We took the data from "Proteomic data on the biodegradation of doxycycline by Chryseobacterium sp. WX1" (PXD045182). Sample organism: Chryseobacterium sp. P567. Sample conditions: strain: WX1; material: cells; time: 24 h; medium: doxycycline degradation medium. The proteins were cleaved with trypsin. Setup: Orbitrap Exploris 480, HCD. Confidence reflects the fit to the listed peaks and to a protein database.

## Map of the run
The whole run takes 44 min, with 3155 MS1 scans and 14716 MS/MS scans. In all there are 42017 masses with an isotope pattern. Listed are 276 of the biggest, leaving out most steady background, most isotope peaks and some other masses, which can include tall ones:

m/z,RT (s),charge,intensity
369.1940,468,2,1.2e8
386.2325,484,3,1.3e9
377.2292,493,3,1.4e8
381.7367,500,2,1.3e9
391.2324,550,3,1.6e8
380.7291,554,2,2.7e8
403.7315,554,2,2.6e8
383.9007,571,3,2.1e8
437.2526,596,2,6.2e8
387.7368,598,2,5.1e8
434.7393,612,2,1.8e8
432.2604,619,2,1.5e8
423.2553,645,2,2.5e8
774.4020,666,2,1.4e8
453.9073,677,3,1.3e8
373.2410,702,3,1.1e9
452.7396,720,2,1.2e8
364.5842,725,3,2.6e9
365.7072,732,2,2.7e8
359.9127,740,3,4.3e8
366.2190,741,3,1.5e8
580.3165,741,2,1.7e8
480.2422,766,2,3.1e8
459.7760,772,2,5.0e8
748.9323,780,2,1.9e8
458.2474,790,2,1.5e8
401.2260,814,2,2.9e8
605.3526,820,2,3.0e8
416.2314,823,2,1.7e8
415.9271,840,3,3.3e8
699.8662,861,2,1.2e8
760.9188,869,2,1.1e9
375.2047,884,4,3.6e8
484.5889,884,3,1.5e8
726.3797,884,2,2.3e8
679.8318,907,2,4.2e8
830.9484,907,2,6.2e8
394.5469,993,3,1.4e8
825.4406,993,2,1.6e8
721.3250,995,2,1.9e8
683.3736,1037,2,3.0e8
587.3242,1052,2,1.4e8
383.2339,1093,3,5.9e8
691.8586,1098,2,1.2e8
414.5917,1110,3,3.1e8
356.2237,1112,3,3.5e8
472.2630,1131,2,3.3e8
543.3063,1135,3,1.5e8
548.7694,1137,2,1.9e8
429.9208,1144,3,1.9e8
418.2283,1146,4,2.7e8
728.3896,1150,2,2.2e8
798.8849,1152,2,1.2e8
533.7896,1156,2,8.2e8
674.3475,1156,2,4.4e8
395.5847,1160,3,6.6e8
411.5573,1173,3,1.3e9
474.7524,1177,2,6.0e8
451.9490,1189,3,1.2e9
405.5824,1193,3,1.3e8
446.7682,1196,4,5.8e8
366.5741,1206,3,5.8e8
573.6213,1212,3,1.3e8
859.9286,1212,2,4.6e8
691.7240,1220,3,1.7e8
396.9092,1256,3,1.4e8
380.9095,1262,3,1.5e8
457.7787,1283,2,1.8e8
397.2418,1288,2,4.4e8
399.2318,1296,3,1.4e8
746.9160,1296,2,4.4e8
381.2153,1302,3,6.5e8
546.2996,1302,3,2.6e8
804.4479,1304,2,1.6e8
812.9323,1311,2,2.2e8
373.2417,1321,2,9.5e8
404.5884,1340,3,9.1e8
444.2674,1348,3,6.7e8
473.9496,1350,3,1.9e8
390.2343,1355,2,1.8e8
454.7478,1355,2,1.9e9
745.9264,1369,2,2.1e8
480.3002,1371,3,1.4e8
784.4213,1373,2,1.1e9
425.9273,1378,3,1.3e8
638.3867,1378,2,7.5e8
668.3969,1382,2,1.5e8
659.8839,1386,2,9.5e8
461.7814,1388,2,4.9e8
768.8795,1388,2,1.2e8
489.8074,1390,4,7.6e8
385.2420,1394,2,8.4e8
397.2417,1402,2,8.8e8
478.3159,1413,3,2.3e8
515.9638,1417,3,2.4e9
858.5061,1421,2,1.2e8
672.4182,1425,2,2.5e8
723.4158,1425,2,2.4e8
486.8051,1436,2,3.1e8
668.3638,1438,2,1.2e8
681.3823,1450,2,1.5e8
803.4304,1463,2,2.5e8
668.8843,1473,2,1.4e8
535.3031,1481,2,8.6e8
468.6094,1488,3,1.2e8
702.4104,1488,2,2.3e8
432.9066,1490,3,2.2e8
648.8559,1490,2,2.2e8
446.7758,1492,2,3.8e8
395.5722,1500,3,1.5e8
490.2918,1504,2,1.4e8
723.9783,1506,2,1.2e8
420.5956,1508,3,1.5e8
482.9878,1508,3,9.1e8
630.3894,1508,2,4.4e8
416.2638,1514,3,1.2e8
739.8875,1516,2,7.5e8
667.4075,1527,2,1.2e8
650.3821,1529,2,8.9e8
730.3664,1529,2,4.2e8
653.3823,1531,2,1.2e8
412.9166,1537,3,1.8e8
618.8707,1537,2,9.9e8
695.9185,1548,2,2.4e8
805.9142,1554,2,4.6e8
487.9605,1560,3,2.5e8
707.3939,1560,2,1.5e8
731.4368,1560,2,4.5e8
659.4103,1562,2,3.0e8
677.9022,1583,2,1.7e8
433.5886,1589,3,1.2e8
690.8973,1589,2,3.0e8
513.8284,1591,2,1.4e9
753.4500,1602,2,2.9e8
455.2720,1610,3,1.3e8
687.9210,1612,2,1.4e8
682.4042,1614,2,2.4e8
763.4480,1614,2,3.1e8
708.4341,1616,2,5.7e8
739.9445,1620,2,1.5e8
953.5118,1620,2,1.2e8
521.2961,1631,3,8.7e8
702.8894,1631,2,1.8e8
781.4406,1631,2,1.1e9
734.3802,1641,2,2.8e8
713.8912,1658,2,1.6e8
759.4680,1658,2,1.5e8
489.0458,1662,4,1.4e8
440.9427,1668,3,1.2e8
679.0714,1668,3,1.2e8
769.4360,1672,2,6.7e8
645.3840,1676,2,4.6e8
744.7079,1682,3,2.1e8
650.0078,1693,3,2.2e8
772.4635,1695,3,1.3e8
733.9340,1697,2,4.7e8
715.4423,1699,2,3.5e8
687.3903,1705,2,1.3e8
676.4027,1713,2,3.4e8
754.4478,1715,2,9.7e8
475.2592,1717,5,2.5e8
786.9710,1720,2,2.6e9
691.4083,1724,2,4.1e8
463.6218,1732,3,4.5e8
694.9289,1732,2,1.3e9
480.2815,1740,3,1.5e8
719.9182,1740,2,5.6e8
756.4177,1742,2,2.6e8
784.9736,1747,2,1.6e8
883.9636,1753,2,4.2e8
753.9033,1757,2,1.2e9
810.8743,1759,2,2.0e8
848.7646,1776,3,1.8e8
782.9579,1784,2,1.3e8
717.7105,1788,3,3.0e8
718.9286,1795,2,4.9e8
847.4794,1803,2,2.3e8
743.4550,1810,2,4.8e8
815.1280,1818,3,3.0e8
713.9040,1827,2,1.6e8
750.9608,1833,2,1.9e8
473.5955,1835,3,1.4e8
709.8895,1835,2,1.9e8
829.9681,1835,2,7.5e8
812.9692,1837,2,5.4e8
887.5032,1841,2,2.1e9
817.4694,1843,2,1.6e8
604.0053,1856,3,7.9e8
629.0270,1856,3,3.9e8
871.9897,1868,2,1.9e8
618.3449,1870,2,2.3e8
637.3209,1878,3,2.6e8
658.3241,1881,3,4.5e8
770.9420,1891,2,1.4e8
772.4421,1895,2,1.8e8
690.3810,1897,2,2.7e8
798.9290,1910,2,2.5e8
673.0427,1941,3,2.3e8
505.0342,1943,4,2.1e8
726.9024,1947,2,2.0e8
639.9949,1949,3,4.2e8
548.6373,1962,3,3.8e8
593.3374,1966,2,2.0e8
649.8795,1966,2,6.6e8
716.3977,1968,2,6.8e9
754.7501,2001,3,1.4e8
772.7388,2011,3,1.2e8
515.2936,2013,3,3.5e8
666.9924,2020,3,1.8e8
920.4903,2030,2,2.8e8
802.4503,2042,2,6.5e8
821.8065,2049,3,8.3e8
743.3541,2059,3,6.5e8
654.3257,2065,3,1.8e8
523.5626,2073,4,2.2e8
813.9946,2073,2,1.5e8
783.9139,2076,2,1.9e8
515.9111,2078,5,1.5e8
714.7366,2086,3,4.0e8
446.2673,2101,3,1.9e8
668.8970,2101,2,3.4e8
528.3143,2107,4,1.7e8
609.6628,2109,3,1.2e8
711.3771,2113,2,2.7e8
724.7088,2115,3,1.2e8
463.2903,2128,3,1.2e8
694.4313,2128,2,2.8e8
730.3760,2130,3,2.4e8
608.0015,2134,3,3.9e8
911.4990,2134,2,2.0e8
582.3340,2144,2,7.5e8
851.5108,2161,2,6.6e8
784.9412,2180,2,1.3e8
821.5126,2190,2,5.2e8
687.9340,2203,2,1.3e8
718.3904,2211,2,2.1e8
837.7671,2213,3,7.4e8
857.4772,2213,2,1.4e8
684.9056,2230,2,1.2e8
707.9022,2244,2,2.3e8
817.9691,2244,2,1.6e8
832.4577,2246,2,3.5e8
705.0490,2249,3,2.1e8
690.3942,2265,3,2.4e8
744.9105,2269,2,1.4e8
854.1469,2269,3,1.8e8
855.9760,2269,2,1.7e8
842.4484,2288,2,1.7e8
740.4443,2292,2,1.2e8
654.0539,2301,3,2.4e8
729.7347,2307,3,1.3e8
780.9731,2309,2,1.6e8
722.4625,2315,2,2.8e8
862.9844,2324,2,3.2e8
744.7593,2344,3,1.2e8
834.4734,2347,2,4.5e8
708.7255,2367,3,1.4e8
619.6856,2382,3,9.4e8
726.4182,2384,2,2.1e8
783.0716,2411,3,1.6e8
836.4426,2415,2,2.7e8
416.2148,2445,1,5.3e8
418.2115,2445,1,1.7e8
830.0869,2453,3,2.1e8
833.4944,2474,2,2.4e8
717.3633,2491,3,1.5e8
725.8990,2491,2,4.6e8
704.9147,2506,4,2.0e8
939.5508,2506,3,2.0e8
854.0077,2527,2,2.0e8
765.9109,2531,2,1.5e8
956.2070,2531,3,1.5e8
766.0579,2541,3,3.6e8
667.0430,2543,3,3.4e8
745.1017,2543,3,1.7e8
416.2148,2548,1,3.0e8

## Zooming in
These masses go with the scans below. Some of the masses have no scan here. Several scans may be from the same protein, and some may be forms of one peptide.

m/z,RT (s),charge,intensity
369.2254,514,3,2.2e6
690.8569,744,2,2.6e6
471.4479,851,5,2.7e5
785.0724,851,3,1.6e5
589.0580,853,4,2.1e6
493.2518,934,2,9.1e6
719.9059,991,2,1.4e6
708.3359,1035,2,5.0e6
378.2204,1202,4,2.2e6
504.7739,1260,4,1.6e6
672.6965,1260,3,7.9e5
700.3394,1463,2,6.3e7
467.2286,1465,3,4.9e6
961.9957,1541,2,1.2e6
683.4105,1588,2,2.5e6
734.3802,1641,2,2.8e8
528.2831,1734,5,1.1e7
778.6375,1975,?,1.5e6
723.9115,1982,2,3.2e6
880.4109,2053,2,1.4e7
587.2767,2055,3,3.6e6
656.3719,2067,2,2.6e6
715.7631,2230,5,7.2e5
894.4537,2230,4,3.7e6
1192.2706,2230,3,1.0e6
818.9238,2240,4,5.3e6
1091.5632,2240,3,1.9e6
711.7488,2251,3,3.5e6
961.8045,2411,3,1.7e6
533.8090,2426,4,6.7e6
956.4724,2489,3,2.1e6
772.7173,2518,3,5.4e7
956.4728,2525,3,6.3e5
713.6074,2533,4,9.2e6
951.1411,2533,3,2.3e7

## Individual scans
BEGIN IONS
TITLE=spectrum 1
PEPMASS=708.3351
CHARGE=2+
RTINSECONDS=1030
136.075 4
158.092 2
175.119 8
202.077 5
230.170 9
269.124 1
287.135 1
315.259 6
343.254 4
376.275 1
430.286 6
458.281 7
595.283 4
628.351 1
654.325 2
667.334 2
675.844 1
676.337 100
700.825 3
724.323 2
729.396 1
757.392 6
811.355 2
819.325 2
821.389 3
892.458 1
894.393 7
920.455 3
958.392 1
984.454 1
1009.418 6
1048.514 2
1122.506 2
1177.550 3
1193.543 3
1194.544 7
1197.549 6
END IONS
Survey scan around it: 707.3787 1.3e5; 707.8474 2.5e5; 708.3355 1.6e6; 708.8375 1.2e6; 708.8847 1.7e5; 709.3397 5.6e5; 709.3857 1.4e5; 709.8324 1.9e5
Peak identities: prec-CH4SO++ at 676.337, intact tag at 230.170, y1 at 175.119, b2 at 458.281, y7-CH4SO at 894.393, b5-CH4SO at 757.392, a2 at 430.286, a1 at 315.259, y8-CH4SO at 1009.418, y4 at 595.283, Imm-Y at 136.075, b1 at 343.254, b6-CH4SO at 920.455, b8-CH4SO at 1177.550, b5 at 821.389, y6 at 811.355, y5 at 724.323, b7-CH4SO at 1048.514, y1-NH3 at 158.092, b6 at 984.454, y7 at 958.392, b4-CH4SO at 628.351, y2-NH3 at 287.135
Suggested sequence: [TMT6plex]-IDM[Oxidation]SEYQER [0.99]

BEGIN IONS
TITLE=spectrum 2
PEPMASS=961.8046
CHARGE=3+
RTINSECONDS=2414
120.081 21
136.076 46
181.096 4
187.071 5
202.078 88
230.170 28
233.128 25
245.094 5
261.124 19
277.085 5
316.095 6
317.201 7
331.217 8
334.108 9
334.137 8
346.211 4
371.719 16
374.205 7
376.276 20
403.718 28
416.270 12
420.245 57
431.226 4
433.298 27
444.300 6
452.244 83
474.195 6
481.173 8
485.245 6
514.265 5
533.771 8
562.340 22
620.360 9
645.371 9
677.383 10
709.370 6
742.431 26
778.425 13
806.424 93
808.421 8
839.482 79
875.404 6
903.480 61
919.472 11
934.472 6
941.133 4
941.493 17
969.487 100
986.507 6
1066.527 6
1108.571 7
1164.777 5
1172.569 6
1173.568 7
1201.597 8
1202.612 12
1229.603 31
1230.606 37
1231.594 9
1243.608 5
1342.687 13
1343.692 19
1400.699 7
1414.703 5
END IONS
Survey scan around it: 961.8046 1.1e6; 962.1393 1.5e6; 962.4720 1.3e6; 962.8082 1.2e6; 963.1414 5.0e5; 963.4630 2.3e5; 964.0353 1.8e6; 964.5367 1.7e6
Peak identities: b7 at 969.487, b6 at 806.424, y6++ at 452.244, y6-CH4SO at 839.482, y6 at 903.480, y6-CH4SO++ at 420.245, Imm-Y at 136.076, b9 isotope at 1230.606, b9 at 1229.603, intact tag at 230.170, y5++ at 403.718, y2 at 433.298, y5-CH4SO at 742.431, int(YP-CO) at 233.128, y3 at 562.340, Imm-F at 120.081, y1 at 376.276, int(YP) at 261.124, b10 isotope at 1343.692, a7 at 941.493, y5-CH4SO++ at 371.719, b10 at 1342.687, a6 at 778.425, b2 at 416.270, b5 at 677.383, int(GEM[Oxidation]) at 334.108, b4 at 620.360, int(FGE) at 334.137, int(FGEM[Oxidation]) at 481.173, int(PYI) at 374.205, b1 at 317.201, int(GEM[Oxidation]-H2O) at 316.095, y4 at 709.370, int(GE) at 187.071, int(EM[Oxidation]) at 277.085, int(M[Oxidation]P) at 245.094, int(PYIG) at 431.226
Suggested sequence: [TMT6plex]-SVFGGEYPYIGTFGEM[Oxidation]PPM[Oxidation]EGK[TMT6plex] [0.99]

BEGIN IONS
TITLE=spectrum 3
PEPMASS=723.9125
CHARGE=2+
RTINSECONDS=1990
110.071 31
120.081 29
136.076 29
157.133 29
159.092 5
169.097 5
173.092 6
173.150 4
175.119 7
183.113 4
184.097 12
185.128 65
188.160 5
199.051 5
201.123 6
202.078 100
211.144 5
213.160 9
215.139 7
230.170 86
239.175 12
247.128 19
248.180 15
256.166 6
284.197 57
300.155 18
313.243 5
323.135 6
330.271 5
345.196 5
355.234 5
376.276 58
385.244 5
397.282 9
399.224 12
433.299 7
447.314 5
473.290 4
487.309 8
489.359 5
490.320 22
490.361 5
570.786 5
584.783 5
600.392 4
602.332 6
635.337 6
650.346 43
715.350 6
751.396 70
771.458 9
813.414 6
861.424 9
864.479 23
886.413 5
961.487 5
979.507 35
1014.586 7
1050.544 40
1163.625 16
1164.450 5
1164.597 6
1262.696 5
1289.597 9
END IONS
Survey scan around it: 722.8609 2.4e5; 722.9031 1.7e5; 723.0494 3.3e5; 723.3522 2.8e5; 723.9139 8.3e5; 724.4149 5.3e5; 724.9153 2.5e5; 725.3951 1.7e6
Peak identities: intact tag at 230.170, y4 at 751.396, b2 at 185.128, y1 at 376.276, b3 at 284.197, y3 at 650.346, y7 at 1050.544, y6 at 979.507, a2 at 157.133, y5 at 864.479, y2 at 490.320, int(LAD) at 300.155, y8 at 1163.625, int(VLAD) at 399.224, b4 at 397.282, int(LV) at 213.160, int(IT) at 215.139, y9 at 1262.696, y6-H2O at 961.487, y2-NH3 at 473.290
Suggested sequence: ALVLADITC[Carbamidomethyl]NK[TMT6plex] [0.99]

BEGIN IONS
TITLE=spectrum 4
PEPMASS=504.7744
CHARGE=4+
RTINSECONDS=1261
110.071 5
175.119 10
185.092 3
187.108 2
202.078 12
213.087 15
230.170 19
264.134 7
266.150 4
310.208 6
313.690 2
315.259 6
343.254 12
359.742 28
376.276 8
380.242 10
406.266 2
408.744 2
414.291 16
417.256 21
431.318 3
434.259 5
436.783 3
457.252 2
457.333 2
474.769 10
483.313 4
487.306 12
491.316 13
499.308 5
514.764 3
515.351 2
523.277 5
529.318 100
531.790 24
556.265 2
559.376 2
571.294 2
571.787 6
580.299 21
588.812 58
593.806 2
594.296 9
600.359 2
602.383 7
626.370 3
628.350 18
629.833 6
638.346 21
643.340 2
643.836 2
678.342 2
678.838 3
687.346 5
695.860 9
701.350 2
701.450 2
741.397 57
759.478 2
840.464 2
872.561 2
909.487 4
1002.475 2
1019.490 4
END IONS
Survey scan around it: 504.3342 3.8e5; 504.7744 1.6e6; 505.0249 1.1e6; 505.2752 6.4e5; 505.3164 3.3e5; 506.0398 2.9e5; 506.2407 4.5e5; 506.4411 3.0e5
Peak identities: b3 at 529.318, y8++ at 588.812, b5 at 741.397, y4++ at 359.742, y7++ at 531.790, y8-NH3++ at 580.299, y9++ at 638.346, y5++ at 417.256, intact tag at 230.170, b2 at 414.291, int(DP) at 213.087, b1 at 343.254, y6++ at 474.769, y1 at 175.119, y10++ at 695.860, y3-NH3 at 602.383, a1 at 315.259, y3++ at 310.208, y9-NH3++ at 629.833, y10-NH3++ at 687.346, y7-NH3++ at 523.277, int(DP-CO) at 185.092, b4 at 626.370, int(VS) at 187.108, y4-NH3 at 701.450, y2-NH3 at 515.351, b6 at 840.464, y5-NH3++ at 408.744
Suggested sequence: [TMT6plex]-IADPDVNNDDVSK[TMT6plex]R [0.99]

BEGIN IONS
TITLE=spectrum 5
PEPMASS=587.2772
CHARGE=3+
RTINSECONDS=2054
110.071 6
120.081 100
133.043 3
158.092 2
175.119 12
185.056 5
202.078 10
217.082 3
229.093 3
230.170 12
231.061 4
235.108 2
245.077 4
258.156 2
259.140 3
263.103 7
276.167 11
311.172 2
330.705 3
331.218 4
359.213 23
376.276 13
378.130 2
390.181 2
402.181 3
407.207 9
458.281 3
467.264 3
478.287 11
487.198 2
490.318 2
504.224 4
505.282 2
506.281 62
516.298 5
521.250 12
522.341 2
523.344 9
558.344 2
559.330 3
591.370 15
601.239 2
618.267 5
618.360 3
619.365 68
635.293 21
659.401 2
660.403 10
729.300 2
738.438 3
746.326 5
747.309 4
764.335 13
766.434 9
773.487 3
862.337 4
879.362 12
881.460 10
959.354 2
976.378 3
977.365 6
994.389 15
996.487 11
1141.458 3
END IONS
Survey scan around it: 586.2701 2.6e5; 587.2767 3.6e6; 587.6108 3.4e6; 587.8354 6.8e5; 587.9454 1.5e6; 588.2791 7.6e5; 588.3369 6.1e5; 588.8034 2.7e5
Peak identities: Imm-F at 120.081, b3 at 619.365, b2 at 506.281, b1 at 359.213, y5 at 635.293, y8 at 994.389, a3 at 591.370, y6 at 764.335, y4 at 521.250, y7 at 879.362, y1 at 175.119, intact tag at 230.170, b6 at 996.487, y2 at 276.167, a2 at 478.287, b5 at 881.460, y3 at 407.207, b4 at 766.434, int(FD) at 263.103, y8-NH3 at 977.365, y6-H2O at 746.326, y5-NH3 at 618.267, y6-NH3 at 747.309, y7-NH3 at 862.337, y4-NH3 at 504.224, int(DE) at 245.077, int(DD) at 231.061, a1 at 331.218, a4 at 738.438, y2-NH3 at 259.140, int(NN) at 229.093, y9 at 1141.458, int(DE-CO) at 217.082, y8-H2O at 976.378, y1-NH3 at 158.092, int(FDD) at 378.130, int(FD-CO) at 235.108, y2-H2O at 258.156, y3-NH3 at 390.181
Suggested sequence: [TMT6plex]-EFLFDDENNMTR [0.99]

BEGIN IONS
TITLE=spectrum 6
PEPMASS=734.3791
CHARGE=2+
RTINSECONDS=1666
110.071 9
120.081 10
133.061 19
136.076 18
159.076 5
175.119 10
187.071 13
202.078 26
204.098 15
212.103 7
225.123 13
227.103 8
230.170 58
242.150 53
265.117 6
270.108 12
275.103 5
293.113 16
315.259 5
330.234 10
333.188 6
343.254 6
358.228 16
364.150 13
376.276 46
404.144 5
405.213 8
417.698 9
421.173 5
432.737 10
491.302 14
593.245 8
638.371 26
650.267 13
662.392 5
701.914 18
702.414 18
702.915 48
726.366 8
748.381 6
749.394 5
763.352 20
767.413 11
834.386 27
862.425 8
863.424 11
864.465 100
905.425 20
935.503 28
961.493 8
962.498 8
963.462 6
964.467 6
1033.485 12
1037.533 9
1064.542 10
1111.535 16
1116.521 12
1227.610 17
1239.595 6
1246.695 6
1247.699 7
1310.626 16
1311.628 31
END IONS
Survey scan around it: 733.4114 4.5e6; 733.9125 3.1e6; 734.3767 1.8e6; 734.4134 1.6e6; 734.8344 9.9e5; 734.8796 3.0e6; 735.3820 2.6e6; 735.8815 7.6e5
Peak identities: intact tag at 230.170, b1 at 358.228, Imm-F at 120.081, y1 at 175.119, a1 at 330.234, b6 at 862.425, b7 isotope at 962.498, b7 at 961.493, y9 isotope at 964.467, b5 at 748.381, y9 at 963.462
Suggested sequence: [TMT6plex]-QFGGENVFQGR [0.90]

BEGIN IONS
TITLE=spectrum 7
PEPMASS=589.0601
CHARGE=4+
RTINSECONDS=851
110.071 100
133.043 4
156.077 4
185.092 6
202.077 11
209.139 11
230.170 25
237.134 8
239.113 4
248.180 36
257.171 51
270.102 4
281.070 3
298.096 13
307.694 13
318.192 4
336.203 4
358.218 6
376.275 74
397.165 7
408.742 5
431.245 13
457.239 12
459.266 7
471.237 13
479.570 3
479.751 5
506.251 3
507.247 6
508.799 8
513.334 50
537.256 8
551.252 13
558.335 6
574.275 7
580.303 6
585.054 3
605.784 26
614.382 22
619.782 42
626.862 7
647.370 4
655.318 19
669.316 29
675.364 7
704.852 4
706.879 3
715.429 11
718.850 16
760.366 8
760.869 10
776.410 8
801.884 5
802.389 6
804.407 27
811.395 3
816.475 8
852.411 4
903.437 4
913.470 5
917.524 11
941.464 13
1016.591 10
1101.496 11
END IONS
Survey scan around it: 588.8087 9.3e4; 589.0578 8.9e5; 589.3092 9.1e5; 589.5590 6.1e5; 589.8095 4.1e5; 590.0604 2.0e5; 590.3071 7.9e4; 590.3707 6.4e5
Peak identities: Imm-H at 110.071, y1 at 376.275, y2++ at 257.171, y2 at 513.334, b8++ at 619.782, b9++ at 669.316, b5 at 804.407, intact tag at 230.170, y3 at 614.382, b10++ at 718.850, y3++ at 307.694, int(HC[Carbamidomethyl]) at 298.096, b6 at 941.464, b6++ at 471.237, b7++ at 551.252, b2 at 431.245, y4 at 715.429, b7 at 1101.496, y6 at 917.524, int(HV-CO) at 209.139, b11-H2O++ isotope at 760.869, y7 at 1016.591, b11-H2O++ at 760.366, int(HV) at 237.134, y7++ at 508.799, y5 at 816.475, a5 at 776.410, b4 at 675.364, y9++ at 626.862, int(C[Carbamidomethyl]HV) at 397.165, y6++ at 459.266, int(SP) at 185.092, y8++ at 558.335, y4++ at 358.218, y5++ at 408.742, y13++ at 913.470, a4 at 647.370, Imm-C(cam) at 133.043, int(HVV) at 336.203, int(TH) at 239.113, int(HC[Carbamidomethyl]-CO) at 270.102, y10++ at 706.879, b10+++ at 479.570
Suggested sequence: [TMT6plex]-NSPFEHC[Carbamidomethyl]HVVTTTTHK[TMT6plex] [0.99]

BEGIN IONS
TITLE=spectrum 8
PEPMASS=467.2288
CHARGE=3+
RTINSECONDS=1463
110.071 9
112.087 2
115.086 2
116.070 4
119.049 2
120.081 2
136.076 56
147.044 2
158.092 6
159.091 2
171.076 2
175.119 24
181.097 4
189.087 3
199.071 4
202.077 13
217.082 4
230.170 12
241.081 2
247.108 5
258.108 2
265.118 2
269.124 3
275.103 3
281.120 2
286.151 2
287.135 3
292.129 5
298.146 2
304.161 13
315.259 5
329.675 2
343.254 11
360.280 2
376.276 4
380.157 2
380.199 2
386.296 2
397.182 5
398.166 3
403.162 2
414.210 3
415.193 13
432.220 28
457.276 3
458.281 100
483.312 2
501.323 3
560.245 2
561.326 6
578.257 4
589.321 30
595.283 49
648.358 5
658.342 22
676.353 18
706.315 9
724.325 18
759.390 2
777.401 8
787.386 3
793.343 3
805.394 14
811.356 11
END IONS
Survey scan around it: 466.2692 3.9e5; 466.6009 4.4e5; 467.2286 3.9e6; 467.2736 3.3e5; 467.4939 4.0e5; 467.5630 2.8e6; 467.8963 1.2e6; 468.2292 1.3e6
Compared with scan 1, the neutral mass is about 15.99 Da lighter. The peaks in common include scan 1's b1, b2, y1, y4, y5 and y6. Moved by the same mass: that scan's b5 to 805.394.
Peak identities: b2 at 458.281, Imm-Y at 136.076, y4 at 595.283, b3 at 589.321, y3 at 432.220, y1 at 175.119, b4-H2O at 658.342, y5 at 724.325, b4 at 676.353, b5 at 805.394, y2 at 304.161, y3-NH3 at 415.193, intact tag at 230.170, y6 at 811.356, b1 at 343.254, y5-H2O at 706.315, a5 at 777.401, a3 at 561.326, y1-NH3 at 158.092, a1 at 315.259, int(YQ) at 292.129, a4 at 648.358, int(SE-H2O) at 199.071, y4-NH3 at 578.257, int(SE) at 217.082, int(SE-CO) at 189.087, y6-H2O at 793.343, y2-NH3 at 287.135, y3-H2O at 414.210, b5-H2O at 787.386, y4++ at 298.146, Imm-R-NH3 at 112.087, y2-H2O at 286.151, int(QE) at 258.108
Suggested sequence: [TMT6plex]-IDMSEYQER [0.99]

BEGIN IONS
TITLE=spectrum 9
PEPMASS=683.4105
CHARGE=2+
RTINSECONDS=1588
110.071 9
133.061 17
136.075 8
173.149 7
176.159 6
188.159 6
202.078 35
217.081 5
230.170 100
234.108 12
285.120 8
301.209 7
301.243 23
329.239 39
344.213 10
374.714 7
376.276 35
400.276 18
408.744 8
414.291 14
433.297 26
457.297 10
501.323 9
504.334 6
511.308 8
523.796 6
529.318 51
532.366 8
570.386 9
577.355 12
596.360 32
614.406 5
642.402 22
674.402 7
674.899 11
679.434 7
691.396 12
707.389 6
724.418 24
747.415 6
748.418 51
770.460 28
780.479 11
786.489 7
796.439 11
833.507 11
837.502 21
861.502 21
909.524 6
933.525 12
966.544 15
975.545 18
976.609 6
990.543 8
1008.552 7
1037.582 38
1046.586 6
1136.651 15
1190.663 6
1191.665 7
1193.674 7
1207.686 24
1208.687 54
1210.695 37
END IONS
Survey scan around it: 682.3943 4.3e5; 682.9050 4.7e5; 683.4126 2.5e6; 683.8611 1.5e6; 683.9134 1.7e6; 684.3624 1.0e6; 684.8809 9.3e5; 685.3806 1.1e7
Peak identities: intact tag at 230.170, b3 at 529.318, b1 at 329.239, y7 at 1037.582, y1 at 376.276, y3 at 596.360, b5 at 770.460, y2 at 433.297, y4 at 724.418, a1 at 301.243, b4 at 642.402, y5 at 837.502, b2 at 400.276, y6 at 966.544, b6 at 933.525, prec-NH3++ at 674.899, a3 at 501.323, b3-H2O at 511.308, b7 at 990.543, Imm-Y at 136.075, prec-H2O++ at 674.402, y4-NH3 at 707.389, a4 at 614.406
Suggested sequence: [TMT6plex]-VAEIQYGK[TMT6plex] [0.99]

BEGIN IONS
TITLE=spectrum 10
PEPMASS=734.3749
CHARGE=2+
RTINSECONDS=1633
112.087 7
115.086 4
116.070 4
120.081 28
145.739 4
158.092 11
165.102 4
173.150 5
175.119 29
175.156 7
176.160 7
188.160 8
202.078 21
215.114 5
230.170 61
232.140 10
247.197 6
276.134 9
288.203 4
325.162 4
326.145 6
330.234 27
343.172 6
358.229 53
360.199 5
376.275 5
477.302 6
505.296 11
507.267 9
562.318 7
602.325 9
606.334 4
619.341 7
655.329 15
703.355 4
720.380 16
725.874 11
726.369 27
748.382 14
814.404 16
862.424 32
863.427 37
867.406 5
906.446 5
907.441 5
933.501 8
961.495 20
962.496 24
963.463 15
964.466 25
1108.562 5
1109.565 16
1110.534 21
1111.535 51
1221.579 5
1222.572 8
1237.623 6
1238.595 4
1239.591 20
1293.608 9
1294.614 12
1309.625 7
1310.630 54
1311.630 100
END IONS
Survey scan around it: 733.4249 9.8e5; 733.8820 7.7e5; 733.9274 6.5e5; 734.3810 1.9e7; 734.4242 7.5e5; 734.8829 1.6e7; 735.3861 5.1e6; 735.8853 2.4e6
The same precursor as scan 6. Recurring here: that scan's b1, b5, b6, b7, y1 and y9.
Peak identities: intact tag at 230.170, b1 at 358.229, b6 at 862.424, y1 at 175.119, Imm-F at 120.081, a1 at 330.234, b7 isotope at 962.496, y10 at 1110.534, b7 at 961.495, y6 at 720.380, y9 at 963.463, b5 at 748.382, y1-NH3 at 158.092, prec-NH3++ at 725.874, b2 at 505.296, y2 at 232.140, y4 at 507.267, a7 at 933.501, b4 at 619.341, Imm-R-NH3 at 112.087, b3 at 562.318, a2 at 477.302, y3-NH3 at 343.172, b8 at 1108.562, y3 at 360.199, y2-NH3 at 215.114, y8 at 906.446, y6-NH3 at 703.355, y5 at 606.334
Suggested sequence: [TMT6plex]-QFGGENVFQGR [0.90]

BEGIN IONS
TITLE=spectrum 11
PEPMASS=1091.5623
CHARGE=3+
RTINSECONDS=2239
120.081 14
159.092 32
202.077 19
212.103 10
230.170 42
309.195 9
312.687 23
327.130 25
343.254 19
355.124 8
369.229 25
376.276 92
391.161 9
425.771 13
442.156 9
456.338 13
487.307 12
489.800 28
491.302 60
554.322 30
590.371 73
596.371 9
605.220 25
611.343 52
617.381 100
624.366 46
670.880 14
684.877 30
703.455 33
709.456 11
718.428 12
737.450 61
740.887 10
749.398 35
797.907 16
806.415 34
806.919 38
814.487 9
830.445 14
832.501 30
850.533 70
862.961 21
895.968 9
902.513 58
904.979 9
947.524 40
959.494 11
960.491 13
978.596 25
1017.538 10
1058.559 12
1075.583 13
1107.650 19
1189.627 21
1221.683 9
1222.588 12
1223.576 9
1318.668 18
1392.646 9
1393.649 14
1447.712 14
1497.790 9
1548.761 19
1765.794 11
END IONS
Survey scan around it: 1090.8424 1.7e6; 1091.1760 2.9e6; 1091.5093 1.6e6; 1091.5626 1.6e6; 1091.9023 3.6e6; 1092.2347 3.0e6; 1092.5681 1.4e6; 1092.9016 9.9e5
Peak identities: y1 at 376.276, y3 at 590.371, b6 at 850.533, b5 at 737.450, y2 at 491.302, b9++ at 611.343, b4 at 624.366, intact tag at 230.170, y6 at 947.524, b12++ isotope at 806.919, b11++ at 749.398, b12++ at 806.415, y4 at 703.455, b8++ at 554.322, b10++ at 684.877, y5 at 832.501, b7++ at 489.800, b7 at 978.596, b5++ at 369.229, b4++ at 312.687, y8 at 1189.627, b13++ at 862.961, y11 at 1548.761, b1 at 343.254, y9 at 1318.668, b12-NH3++ at 797.907, Imm-F at 120.081, y10 at 1447.712, b6++ at 425.771, y7 at 1075.583, b3 at 487.307, y7-NH3 at 1058.559, a5 at 709.456, b11-NH3++ at 740.887, int(ENF) at 391.161, a4 at 596.371, b14-NH3++ at 904.979, b9 at 1221.683, y5-H2O at 814.487, b11 at 1497.790
Suggested sequence: [TMT6plex]-LGSHLIQENFENLTEENQDEIVDK[TMT6plex] [0.99]

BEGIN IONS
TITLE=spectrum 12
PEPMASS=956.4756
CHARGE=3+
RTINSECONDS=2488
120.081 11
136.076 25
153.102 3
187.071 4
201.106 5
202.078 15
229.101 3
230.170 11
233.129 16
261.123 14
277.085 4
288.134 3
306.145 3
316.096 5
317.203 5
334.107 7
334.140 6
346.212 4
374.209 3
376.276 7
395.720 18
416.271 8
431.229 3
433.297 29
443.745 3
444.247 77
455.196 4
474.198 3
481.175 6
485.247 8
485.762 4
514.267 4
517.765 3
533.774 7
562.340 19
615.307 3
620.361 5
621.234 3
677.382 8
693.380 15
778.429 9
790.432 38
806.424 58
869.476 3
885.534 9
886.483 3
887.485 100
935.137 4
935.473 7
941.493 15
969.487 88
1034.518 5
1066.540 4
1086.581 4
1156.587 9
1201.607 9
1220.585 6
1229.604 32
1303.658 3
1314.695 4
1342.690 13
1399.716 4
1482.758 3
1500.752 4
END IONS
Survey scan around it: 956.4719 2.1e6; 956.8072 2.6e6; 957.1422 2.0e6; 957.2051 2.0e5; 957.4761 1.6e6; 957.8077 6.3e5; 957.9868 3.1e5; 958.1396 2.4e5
Against scan 2, the neutral mass is about 15.99 Da lighter. The peaks in common include scan 2's b5, b6, b7, b9, b10, y1, y2 and y3. Shifted by that mass, divided by the ion's charge: that scan's y4 to 693.380, y5++ to 395.720, y6 to 887.485, y6++ to 444.247.
Peak identities: y6 at 887.485, b7 at 969.487, y6++ at 444.247, b6 at 806.424, y5 at 790.432, b9 at 1229.604, y2 at 433.297, Imm-Y at 136.076, y3 at 562.340, y5++ at 395.720, int(YP-CO) at 233.129, a7 at 941.493, y4 at 693.380, int(YP) at 261.123, b10 at 1342.690, Imm-F at 120.081, intact tag at 230.170, a6 at 778.429, y9-CH4SO at 1156.587, a9 at 1201.607, b2 at 416.271, b5 at 677.382, y1 at 376.276, prec-CH4SO+++ isotope at 935.473, int(GEM[Oxidation]) at 334.107, y9 at 1220.585, int(FGE) at 334.140, int(FGEM[Oxidation]) at 481.175, int(PM-CO) at 201.106, y7 at 1034.518, b1 at 317.203, b4 at 620.361, int(GEM[Oxidation]-H2O) at 316.096, int(PPME) at 455.196, b11 at 1399.716, b8 at 1066.540, int(GE) at 187.071, int(EM[Oxidation]) at 277.085, a10 at 1314.695, b12 at 1500.752, y7-CH4SO++ at 485.762, prec-CH4SO+++ at 935.137, y7++ at 517.765, y6-H2O at 869.476, int(PYI) at 374.209, int(PYIG) at 431.229, y10-CH4SO at 1303.658, b12-H2O at 1482.758, int(GTF) at 306.145, int(PM) at 229.101, int(GTF-H2O) at 288.134
Suggested sequence: [TMT6plex]-SVFGGEYPYIGTFGEM[Oxidation]PPMEGK[TMT6plex] [0.99]

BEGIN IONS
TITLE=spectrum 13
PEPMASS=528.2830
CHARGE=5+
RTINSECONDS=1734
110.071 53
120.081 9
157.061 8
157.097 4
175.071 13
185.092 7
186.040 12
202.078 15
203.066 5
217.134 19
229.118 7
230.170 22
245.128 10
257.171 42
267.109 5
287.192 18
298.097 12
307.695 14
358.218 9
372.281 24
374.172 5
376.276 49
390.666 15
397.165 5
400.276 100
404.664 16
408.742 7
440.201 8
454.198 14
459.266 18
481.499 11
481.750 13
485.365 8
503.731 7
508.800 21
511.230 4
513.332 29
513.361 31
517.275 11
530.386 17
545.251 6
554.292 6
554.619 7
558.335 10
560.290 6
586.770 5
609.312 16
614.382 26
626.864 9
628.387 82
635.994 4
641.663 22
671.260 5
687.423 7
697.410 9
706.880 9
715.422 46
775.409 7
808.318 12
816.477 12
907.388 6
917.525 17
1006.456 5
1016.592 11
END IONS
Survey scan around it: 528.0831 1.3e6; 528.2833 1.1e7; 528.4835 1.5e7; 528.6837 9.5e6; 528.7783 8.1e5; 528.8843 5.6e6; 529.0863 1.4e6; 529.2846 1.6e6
Against scan 7, this peptide measures about 284.17 Da heavier. The peaks in common include that scan's y5++, y6, y6++, y7, y7++, y8++, y9++ and y10++. Shifted by that mass: that scan's b2 to 715.422 (b5 here).
Peak identities: b2 at 400.276, b4 at 628.387, Imm-H at 110.071, y1 at 376.276, b5 at 715.422, y2++ at 257.171, b3 at 513.361, y2 at 513.332, y3 at 614.382, a2 at 372.281, intact tag at 230.170, b15+++ at 641.663, y7++ at 508.800, int(PF-CO) at 217.134, b1 at 287.192, y6++ at 459.266, y6 at 917.525, y13+++ at 609.312, y3++ at 307.695, int(N[Deamidated]S-CO) at 175.071, int(PFEHC[Carbamidomethyl]H) at 808.318, y5 at 816.477, int(HC[Carbamidomethyl]) at 298.097, y11+++ at 517.275, y7 at 1016.592, y8++ at 558.335, int(PF) at 245.128, y4++ at 358.218, Imm-F at 120.081, b5-H2O at 697.410, y10++ at 706.880, y9++ at 626.864, a3 at 485.365, int(SP) at 185.092, y11++ at 775.409, y5++ at 408.742, int(LN[Deamidated]) at 229.118, a5 at 687.423, y12+++ at 560.290, int(PFE) at 374.172, int(EH) at 267.109, int(N[Deamidated]S) at 203.066, int(PFEHC[Carbamidomethyl]) at 671.260, int(C[Carbamidomethyl]HV) at 397.165, int(SP-CO) at 157.097, int(PFEH) at 511.230
Suggested sequence: [TMT6plex]-GLLN[Deamidated]SPFEHC[Carbamidomethyl]HVVTTTTHK[TMT6plex] [0.99]

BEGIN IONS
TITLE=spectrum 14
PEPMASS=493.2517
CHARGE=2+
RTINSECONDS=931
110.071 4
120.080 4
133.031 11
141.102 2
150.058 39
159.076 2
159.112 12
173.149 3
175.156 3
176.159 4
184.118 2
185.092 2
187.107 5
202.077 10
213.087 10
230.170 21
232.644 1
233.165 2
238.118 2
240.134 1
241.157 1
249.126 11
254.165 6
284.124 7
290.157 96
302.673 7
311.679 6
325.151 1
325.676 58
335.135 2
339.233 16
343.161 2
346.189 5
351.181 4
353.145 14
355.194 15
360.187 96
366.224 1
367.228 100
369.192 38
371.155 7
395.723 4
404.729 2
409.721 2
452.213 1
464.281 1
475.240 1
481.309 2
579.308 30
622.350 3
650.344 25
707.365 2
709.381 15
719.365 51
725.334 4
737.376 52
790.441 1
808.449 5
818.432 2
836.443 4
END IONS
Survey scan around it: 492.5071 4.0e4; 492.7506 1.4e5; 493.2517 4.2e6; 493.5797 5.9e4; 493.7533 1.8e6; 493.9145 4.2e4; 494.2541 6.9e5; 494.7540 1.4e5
Peak identities: b1 at 367.228, b5-H2O++ at 360.187, b4++ at 325.676, b5 at 737.376, b5-H2O at 719.365, y1 at 150.058, b5++ at 369.192, b3 at 579.308, b4 at 650.344, intact tag at 230.170, a1 at 339.233, a5 at 709.381, int(SV-CO) at 159.112, y2 at 249.126, int(PD) at 213.087, int(PDA) at 284.124, int(PDAS) at 371.155, a6 at 808.449, int(SV) at 187.107, b6 at 836.443, Imm-H at 110.071, a4 at 622.350, b6-H2O at 818.432, b6-H2O++ at 409.721, int(PD-CO) at 185.092, int(AS) at 159.076, b2 at 464.281
Suggested sequence: [TMT6plex]-HPDASVM [0.99]

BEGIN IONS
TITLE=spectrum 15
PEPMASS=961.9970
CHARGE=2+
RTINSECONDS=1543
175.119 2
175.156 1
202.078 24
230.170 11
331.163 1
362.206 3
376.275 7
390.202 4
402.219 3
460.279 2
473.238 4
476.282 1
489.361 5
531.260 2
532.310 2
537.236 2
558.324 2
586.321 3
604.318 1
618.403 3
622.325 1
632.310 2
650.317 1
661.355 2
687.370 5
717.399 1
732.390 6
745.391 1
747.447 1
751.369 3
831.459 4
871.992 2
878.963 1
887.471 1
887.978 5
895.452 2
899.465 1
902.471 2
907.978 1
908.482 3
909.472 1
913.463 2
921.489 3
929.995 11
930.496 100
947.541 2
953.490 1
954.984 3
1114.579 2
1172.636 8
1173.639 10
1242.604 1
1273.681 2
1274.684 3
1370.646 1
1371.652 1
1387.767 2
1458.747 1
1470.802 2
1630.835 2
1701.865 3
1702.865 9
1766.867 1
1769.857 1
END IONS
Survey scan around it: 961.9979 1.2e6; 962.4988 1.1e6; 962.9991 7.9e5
Peak identities: intact tag at 230.170, y8 isotope at 1173.639, y8 at 1172.636, y1 at 376.275, b4-CH4SO at 687.370, y2 at 489.361, b1 at 390.202, b2-CH4SO at 473.238, y3 at 618.403, b3-CH4SO at 586.321, b4 at 751.369, y9 isotope at 1274.684, a1 at 362.206, b3-H2O at 632.310, y9 at 1273.681, b6-CH4SO at 913.463, b2 at 537.236, b10-CH4SO isotope at 1371.652, prec-NH3++ at 953.490, b3 at 650.317, y4 at 747.447, b10-CH4SO at 1370.646, a3 at 622.325
Suggested sequence: [TMT6plex]-C[Carbamidomethyl]M[Oxidation]ITPEAQEEIK[TMT6plex] [0.90]

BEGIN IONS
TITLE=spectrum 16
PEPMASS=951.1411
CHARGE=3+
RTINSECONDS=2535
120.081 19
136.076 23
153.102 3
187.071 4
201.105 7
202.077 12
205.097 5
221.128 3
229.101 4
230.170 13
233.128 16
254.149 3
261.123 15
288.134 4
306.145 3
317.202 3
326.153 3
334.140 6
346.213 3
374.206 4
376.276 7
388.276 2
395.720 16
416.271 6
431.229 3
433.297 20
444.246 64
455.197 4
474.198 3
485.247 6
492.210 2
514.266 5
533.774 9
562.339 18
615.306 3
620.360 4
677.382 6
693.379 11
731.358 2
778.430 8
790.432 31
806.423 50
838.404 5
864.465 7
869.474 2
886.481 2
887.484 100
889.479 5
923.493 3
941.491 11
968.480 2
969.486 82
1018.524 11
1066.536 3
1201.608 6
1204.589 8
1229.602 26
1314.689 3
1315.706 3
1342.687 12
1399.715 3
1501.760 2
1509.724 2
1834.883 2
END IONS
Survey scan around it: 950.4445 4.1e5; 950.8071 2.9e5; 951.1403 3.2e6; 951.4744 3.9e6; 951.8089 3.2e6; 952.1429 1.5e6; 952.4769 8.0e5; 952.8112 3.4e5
Compared with scan 12, this peptide measures about 16.00 Da lighter. The peaks in common include scan 12's y1, y2, y3, y4, y5, y5++, y6 and y6++. Shifted by that mass: scan 12's y7 to 1018.524, y9 to 1204.589.
Peak identities: y6 at 887.484, b7 at 969.486, y6++ at 444.246, b6 at 806.423, y5 at 790.432, b9 at 1229.602, Imm-Y at 136.076, y2 at 433.297, Imm-F at 120.081, y3 at 562.339, y5++ at 395.720, int(YP-CO) at 233.128, int(YP) at 261.123, intact tag at 230.170, b10 at 1342.687, y4 at 693.379, y7 at 1018.524, a7 at 941.491, a6 at 778.430, y9 at 1204.589, y1 at 376.276, int(MP-CO) at 201.105, a9 at 1201.608, b2 at 416.271, b5 at 677.382, int(FGE) at 334.140, int(FG) at 205.097, int(PYI) at 374.206, int(MP) at 229.101, int(EMPP) at 455.197, int(GTF-H2O) at 288.134, b4 at 620.360, int(GE) at 187.071, b11 at 1399.715, b1 at 317.202, int(MPP) at 326.153, b8 at 1066.536, a10 at 1314.689, int(GTF) at 306.145, int(PYIG) at 431.229, a2 at 388.276, y6-H2O at 869.474, y12 at 1509.724
Suggested sequence: [TMT6plex]-SVFGGEYPYIGTFGEMPPMEGK[TMT6plex] [0.99]

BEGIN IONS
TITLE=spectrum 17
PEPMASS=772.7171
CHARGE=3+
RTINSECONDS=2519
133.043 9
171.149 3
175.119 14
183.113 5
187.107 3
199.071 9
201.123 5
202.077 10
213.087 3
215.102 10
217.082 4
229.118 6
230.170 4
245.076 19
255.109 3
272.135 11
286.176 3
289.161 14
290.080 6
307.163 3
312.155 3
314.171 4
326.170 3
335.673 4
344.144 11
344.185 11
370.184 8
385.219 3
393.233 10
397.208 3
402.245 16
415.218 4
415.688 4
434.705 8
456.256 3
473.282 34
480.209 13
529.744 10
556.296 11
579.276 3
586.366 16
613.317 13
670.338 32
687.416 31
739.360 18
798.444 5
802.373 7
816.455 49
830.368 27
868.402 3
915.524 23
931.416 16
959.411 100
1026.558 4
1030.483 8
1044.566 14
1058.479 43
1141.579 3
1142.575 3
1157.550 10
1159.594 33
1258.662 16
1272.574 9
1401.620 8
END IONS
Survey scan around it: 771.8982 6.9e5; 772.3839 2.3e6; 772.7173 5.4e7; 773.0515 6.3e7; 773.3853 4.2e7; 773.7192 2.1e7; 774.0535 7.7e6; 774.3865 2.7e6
Peak identities: b6 at 959.411, y7 at 816.455, b7 at 1058.479, y4 at 473.282, y10 at 1159.594, b4 at 670.338, y6 at 687.416, b5 at 830.368, y8 at 915.524, int(DE) at 245.076, y5 at 586.366, a6 at 931.416, y3 at 402.245, y11 at 1258.662, y1 at 175.119, y9 at 1044.566, y2 at 289.161, b3 at 613.317, b2 at 556.296, int(VDE) at 344.144, y2-NH3 at 272.135, b8 at 1157.550, b1 at 393.233, int(VD) at 215.102, b9 at 1272.574, Imm-C(cam) at 133.043, b10 at 1401.620, a7 at 1030.483, a5 at 802.373, int(C[Carbamidomethyl]E) at 290.080, int(EV) at 229.118, y7-H2O at 798.444, int(EV-CO) at 201.123, int(VVD) at 314.171, intact tag at 230.170, y9-H2O at 1026.558, int(ETLA) at 415.218, int(DE-CO) at 217.082, y10-NH3 at 1142.575, y3-NH3 at 385.219, y10-H2O at 1141.579, int(TLA) at 286.176, int(VD-CO) at 187.107, y4-NH3 at 456.256
Suggested sequence: [TMT6plex]-YYGGC[Carbamidomethyl]EVVDEVETLAINR [0.99]

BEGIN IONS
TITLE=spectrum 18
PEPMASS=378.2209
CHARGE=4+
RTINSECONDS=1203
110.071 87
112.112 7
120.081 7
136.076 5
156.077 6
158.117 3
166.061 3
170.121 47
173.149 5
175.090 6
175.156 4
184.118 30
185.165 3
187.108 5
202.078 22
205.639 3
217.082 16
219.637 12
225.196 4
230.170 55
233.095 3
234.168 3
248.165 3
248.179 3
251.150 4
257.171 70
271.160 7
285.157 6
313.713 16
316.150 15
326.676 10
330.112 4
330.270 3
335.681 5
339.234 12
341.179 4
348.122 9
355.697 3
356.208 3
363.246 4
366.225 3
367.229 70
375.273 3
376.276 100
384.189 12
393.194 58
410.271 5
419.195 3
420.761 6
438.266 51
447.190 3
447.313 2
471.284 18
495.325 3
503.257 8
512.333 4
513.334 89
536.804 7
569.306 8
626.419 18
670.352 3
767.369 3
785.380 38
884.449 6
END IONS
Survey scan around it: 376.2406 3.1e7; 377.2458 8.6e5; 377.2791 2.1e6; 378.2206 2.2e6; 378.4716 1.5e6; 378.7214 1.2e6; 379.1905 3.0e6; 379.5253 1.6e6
Peak identities: y1 at 376.276, y2 at 513.334, Imm-H at 110.071, b1 at 367.229, y2++ at 257.171, b5++ at 393.194, intact tag at 230.170, b2 at 438.266, b5 at 785.380, b1++ at 184.118, y6++ at 471.284, y3 at 626.419, int(TD) at 217.082, y3++ at 313.713, int(TDV) at 316.150, a1 at 339.234, b5-H2O++ at 384.189, b2++ at 219.637, b4-H2O++ at 326.676, int(MTD) at 348.122, b3 at 569.306, y7++ at 536.804, b6 at 884.449, y5++ at 420.761, b3++ at 285.157, a2 at 410.271, b4++ at 335.681, int(IH) at 251.150, int(MTD-H2O) at 330.112, y4++ at 363.246, int(MTDV) at 447.190, int(MT) at 233.095, b4 at 670.352, b5-H2O at 767.369, y2-H2O at 495.325
Suggested sequence: [TMT6plex]-HAMTDVIHK[TMT6plex] [0.99]

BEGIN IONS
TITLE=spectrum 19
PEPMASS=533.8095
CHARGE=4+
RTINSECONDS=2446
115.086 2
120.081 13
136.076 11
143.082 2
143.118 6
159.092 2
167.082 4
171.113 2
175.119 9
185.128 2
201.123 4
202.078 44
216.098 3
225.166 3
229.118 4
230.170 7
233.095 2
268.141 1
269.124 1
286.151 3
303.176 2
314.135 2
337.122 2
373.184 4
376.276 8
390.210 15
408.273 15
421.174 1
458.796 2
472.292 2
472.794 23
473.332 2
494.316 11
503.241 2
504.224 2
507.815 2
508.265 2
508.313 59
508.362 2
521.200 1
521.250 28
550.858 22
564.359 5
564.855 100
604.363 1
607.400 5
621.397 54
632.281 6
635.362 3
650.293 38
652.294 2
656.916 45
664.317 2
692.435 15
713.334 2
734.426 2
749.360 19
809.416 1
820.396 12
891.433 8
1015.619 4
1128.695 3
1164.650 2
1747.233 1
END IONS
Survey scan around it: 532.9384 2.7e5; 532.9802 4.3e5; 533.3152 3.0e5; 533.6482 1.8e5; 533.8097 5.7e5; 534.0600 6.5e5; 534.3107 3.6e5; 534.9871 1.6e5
Peak identities: b6++ at 564.855, b5++ at 508.313, b7++ at 621.397, b8++ at 656.916, y5 at 650.293, y4 at 521.250, b4++ at 472.794, y6 at 749.360, b3++ at 408.273, y3 at 390.210, b9++ at 692.435, y7 at 820.396, y1 at 175.119, y8 at 891.433, intact tag at 230.170, y5-H2O at 632.281, int(AV-CO) at 143.118, int(VE) at 229.118, b5 at 1015.619, y3-NH3 at 373.184, int(VE-CO) at 201.123, int(SQ) at 216.098, y2-NH3 at 286.151, b6 at 1128.695, int(AI) at 185.128, y4-NH3 at 504.224, y2 at 303.176, int(AV) at 171.113, y4-H2O at 503.241, int(AA) at 143.082, int(AA-CO) at 115.086
Suggested sequence: [TMT6plex]-IK[TMT6plex]DEAIIAAVEMSQR [0.99]

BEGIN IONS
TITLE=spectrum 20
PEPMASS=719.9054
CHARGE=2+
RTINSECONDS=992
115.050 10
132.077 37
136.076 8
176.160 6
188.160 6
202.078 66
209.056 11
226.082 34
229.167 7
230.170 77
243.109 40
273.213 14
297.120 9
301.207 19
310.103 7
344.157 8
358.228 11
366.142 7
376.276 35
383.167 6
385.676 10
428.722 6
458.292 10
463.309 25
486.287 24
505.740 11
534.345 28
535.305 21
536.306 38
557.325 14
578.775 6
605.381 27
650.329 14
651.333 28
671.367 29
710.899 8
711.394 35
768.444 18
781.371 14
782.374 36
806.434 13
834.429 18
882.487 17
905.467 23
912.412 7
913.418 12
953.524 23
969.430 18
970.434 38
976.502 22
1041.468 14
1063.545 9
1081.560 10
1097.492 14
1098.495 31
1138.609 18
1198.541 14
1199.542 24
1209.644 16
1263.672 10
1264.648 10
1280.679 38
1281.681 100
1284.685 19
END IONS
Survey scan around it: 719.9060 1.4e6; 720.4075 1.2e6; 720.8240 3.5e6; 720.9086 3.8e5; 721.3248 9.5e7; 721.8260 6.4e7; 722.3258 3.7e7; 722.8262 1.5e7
Peak identities: intact tag at 230.170, prec-NH3++ at 711.394, y1 at 376.276, b5 at 671.367, y3 at 534.345, y4 at 605.381, y2 at 463.309, b3 at 486.287, b7 at 905.467, y7 at 953.524, b8 at 976.502, b1 at 301.207, y5 at 768.444, y9 at 1138.609, b6 at 834.429, y6 at 882.487, b4 at 557.325, a1 at 273.213, a6 at 806.434, b2 at 358.228, a3 at 458.292, b9 at 1063.545, Imm-Y at 136.076, prec-H2O++ at 710.899
Suggested sequence: [TMT6plex]-AGQANYAASK[TMT6plex] [0.99]

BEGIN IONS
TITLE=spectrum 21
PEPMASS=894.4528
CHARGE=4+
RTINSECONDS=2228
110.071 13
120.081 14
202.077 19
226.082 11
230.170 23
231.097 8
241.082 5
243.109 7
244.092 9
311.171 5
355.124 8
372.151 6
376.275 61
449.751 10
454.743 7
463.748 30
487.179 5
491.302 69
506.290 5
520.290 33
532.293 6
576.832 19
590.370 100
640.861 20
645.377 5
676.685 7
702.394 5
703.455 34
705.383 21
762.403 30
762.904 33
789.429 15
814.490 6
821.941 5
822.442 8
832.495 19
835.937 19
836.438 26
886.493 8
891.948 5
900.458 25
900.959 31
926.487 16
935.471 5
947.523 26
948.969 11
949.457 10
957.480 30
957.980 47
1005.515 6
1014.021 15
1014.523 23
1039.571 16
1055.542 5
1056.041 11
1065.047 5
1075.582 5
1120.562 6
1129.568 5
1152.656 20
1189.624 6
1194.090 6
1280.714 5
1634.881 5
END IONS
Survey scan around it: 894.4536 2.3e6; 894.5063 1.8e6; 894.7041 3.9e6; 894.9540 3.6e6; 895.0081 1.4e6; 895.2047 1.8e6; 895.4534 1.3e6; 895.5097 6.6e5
Compared with scan 11, this peptide measures about 302.12 Da heavier. The peaks in common include that scan's y1, y2, y3, y4, y5, y6, y7 and y8. Shifted by that mass, divided by the ion's charge: scan 11's b1 to 645.377 (b4 here), b3 to 789.429 (b6 here), b4 to 926.487 (b7 here), b4++ to 463.748 (b7++ here), b5 to 1039.571 (b8 here).
Peak identities: y3 at 590.370, y2 at 491.302, y1 at 376.275, b15++ isotope at 957.980, y4 at 703.455, b8++ at 520.290, b12++ isotope at 762.904, b14++ isotope at 900.959, b15++ at 957.480, b12++ at 762.403, b7++ at 463.748, y6 at 947.523, b13++ isotope at 836.438, b14++ at 900.458, intact tag at 230.170, b16++ isotope at 1014.523, b11++ at 705.383, b9 at 1152.656, b10++ at 640.861, b9++ at 576.832, y5 at 832.495, b13++ at 835.937, b7 at 926.487, b8 at 1039.571, b16++ at 1014.021, b6 at 789.429, Imm-F at 120.081, Imm-H at 110.071, int(EN-H2O) at 226.082, b17-NH3++ at 1056.041, b15-NH3++ at 948.969, int(EN) at 244.092, int(TE) at 231.097, int(NQ) at 243.109, b7-H2O++ at 454.743, y5-H2O at 814.490, b18-NH3++ at 1120.562, b16-NH3++ at 1005.515, int(QEN) at 372.151, b3 at 532.293, y8 at 1189.624, b10 at 1280.714, b14-NH3++ at 891.948, b4 at 645.377, b5 at 702.394, y7 at 1075.582, b17-H2O++ at 1055.542, int(ENQD) at 487.179
Suggested sequence: [TMT6plex]-TSNLGSHLIQENFENLTEENQDEIVDK[TMT6plex] [0.99]

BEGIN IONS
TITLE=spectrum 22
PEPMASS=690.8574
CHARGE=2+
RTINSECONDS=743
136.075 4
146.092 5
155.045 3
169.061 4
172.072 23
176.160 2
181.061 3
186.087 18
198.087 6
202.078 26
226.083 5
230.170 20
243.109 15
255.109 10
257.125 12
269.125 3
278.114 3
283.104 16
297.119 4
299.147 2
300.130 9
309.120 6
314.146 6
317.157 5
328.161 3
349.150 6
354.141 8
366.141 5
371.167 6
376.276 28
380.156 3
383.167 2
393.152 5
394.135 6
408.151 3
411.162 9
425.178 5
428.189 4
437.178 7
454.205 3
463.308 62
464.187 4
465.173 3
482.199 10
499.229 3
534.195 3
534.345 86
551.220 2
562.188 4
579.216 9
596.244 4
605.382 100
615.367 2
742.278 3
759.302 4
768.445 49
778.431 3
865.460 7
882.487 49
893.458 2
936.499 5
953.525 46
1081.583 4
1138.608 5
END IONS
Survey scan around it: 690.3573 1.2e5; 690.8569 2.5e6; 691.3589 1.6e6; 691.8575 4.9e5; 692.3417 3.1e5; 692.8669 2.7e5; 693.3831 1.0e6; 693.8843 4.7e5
Against scan 20, the neutral mass is about 58.10 Da lighter. Recurring here: that scan's y1, y2, y3, y4, y5, y6, y7 and y9. Shifted by that mass: scan 20's b1 to 243.109 (b3 here), b2 to 300.130 (b4 here), b3 to 428.189 (b5 here), b4 to 499.229 (b6 here).
Peak identities: y4 at 605.382, y3 at 534.345, y2 at 463.308, y5 at 768.445, y6 at 882.487, y7 at 953.525, y1 at 376.276, b2 at 172.072, intact tag at 230.170, int(NA) at 186.087, b4-NH3 at 283.104, b3 at 243.109, int(AGQ) at 257.125, b6-NH3 at 482.199, b4 at 300.130, b5-NH3 at 411.162, y6-NH3 at 865.460, int(QAN) at 314.146, int(ANY) at 349.150, int(NAGQ) at 371.167, b3-NH3 at 226.083, y7-NH3 at 936.499, y9 at 1138.608, b7-NH3 at 596.244, y8 at 1081.583, b8-NH3 at 759.302, b5 at 428.189, Imm-Y at 136.075, b6 at 499.229, b2-NH3 at 155.045, int(AGQA) at 328.161, int(NY) at 278.114
Suggested sequence: GNAGQANYAASK[TMT6plex] [0.99]

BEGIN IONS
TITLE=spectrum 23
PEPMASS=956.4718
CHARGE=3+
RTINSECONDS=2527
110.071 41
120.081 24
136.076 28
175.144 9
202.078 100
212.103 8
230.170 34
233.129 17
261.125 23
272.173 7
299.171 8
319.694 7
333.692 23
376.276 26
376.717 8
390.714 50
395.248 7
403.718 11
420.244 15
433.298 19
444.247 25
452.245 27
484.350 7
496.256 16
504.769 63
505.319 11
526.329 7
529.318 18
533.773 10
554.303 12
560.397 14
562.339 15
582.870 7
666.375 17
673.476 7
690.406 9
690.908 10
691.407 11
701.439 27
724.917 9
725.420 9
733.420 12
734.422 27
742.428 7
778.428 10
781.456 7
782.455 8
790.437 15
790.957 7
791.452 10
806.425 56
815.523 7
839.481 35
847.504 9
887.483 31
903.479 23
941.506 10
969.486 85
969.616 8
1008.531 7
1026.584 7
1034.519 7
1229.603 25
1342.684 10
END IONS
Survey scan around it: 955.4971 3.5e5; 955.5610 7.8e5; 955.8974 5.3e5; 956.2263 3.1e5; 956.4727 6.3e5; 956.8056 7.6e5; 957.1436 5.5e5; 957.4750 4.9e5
Same precursor as scan 12. Shared peaks include that scan's b10, y1, y2, y3, y5, y6, y6++ and y7.
Peak identities: b7 at 969.486, b6 at 806.425, intact tag at 230.170, y6 at 887.483, Imm-Y at 136.076, y1 at 376.276, b9 at 1229.603, y6++ at 444.247, Imm-F at 120.081, y2 at 433.298, y3 at 562.339, y5 at 790.437, b10 at 1342.684, a6 at 778.428, y7 at 1034.519
Suggested sequence: [TMT6plex]-SVFGGEYPYIGTFGEM[Oxidation]PPMEGK[TMT6plex] [0.90]

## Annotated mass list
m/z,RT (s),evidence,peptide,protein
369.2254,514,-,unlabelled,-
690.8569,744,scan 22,GNAGQANYAASK[TMT6plex],fabG
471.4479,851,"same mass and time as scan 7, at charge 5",[TMT6plex]-NSPFEHC[Carbamidomethyl]HVVTTTTHK[TMT6plex],glyA
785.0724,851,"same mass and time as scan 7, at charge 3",[TMT6plex]-NSPFEHC[Carbamidomethyl]HVVTTTTHK[TMT6plex],glyA
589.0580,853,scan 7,[TMT6plex]-NSPFEHC[Carbamidomethyl]HVVTTTTHK[TMT6plex],glyA
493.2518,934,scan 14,[TMT6plex]-HPDASVM,Bifunctional aconitate hydratase 2/2-methylisocitrate dehydratase (A0A411DP37)
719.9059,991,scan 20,[TMT6plex]-AGQANYAASK[TMT6plex],fabG
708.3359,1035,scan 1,[TMT6plex]-IDM[Oxidation]SEYQER,clpB
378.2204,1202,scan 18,[TMT6plex]-HAMTDVIHK[TMT6plex],Bifunctional aconitate hydratase 2/2-methylisocitrate dehydratase (A0A411DP37)
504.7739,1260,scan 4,[TMT6plex]-IADPDVNNDDVSK[TMT6plex]R,Bifunctional aconitate hydratase 2/2-methylisocitrate dehydratase (A0A411DP37)
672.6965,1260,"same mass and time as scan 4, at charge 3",[TMT6plex]-IADPDVNNDDVSK[TMT6plex]R,Bifunctional aconitate hydratase 2/2-methylisocitrate dehydratase (A0A411DP37)
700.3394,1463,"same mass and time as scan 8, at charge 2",[TMT6plex]-IDMSEYQER,clpB
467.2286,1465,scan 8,[TMT6plex]-IDMSEYQER,clpB
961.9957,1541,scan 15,[TMT6plex]-C[Carbamidomethyl]M[Oxidation]ITPEAQEEIK[TMT6plex],Bifunctional aconitate hydratase 2/2-methylisocitrate dehydratase (A0A411DP37)
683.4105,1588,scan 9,[TMT6plex]-VAEIQYGK[TMT6plex],clpB
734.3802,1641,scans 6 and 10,[TMT6plex]-QFGGENVFQGR,Bifunctional aconitate hydratase 2/2-methylisocitrate dehydratase (A0A411DP37)
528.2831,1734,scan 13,[TMT6plex]-GLLN[Deamidated]SPFEHC[Carbamidomethyl]HVVTTTTHK[TMT6plex],glyA
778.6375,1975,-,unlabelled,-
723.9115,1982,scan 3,ALVLADITC[Carbamidomethyl]NK[TMT6plex],glyA
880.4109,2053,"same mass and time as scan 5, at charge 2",[TMT6plex]-EFLFDDENNMTR,clpB
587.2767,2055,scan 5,[TMT6plex]-EFLFDDENNMTR,clpB
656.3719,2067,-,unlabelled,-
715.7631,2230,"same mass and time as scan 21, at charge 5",[TMT6plex]-TSNLGSHLIQENFENLTEENQDEIVDK[TMT6plex],clpB
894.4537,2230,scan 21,[TMT6plex]-TSNLGSHLIQENFENLTEENQDEIVDK[TMT6plex],clpB
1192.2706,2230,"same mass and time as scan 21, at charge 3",[TMT6plex]-TSNLGSHLIQENFENLTEENQDEIVDK[TMT6plex],clpB
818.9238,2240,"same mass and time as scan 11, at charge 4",[TMT6plex]-LGSHLIQENFENLTEENQDEIVDK[TMT6plex],clpB
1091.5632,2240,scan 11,[TMT6plex]-LGSHLIQENFENLTEENQDEIVDK[TMT6plex],clpB
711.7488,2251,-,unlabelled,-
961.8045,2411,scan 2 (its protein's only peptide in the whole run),[TMT6plex]-SVFGGEYPYIGTFGEM[Oxidation]PPM[Oxidation]EGK[TMT6plex],VOC family protein (A0A411DIH7) (rests on one peptide)
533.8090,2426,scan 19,[TMT6plex]-IK[TMT6plex]DEAIIAAVEMSQR,clpB
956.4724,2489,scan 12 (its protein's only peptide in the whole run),[TMT6plex]-SVFGGEYPYIGTFGEM[Oxidation]PPMEGK[TMT6plex],VOC family protein (A0A411DIH7) (rests on one peptide)
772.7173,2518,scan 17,[TMT6plex]-YYGGC[Carbamidomethyl]EVVDEVETLAINR,glyA
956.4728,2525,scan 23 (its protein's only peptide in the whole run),[TMT6plex]-SVFGGEYPYIGTFGEM[Oxidation]PPMEGK[TMT6plex],VOC family protein (A0A411DIH7) (rests on one peptide)
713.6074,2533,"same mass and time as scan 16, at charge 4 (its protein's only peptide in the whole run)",[TMT6plex]-SVFGGEYPYIGTFGEMPPMEGK[TMT6plex],VOC family protein (A0A411DIH7) (rests on one peptide)
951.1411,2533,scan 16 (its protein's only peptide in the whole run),[TMT6plex]-SVFGGEYPYIGTFGEMPPMEGK[TMT6plex],VOC family protein (A0A411DIH7) (rests on one peptide)

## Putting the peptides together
- Scans 1, 5, 8, 9, 11, 19 and 21: 6 peptides of Chaperone protein ClpB (clpB, A0A411DSM7, Chryseobacterium indologenes). These scans cover residues 363-377, 493-500, 616-636 and 713-739 of its 863 residues.
- Scans 3, 7, 13 and 17: 4 peptides of Serine hydroxymethyltransferase (glyA, A0A411DJR3, Chryseobacterium indologenes). These scans cover residues 53-70, 201-219 and 339-349 of its 421 residues.
- Scans 4, 6, 10, 14, 15 and 18: 5 peptides of Bifunctional aconitate hydratase 2/2-methylisocitrate dehydratase (EU348_13130, A0A411DP37, Chryseobacterium indologenes). These scans cover residues 207-218, 224-230, 509-517, 597-607 and 717-730 of its 927 residues.
- Scans 20 and 22: 2 peptides of 3-oxoacyl-[acyl-carrier-protein] reductase (fabG, A0A1Z3W666, Chryseobacterium indologenes). These scans cover residues 148-159 of its 247 residues.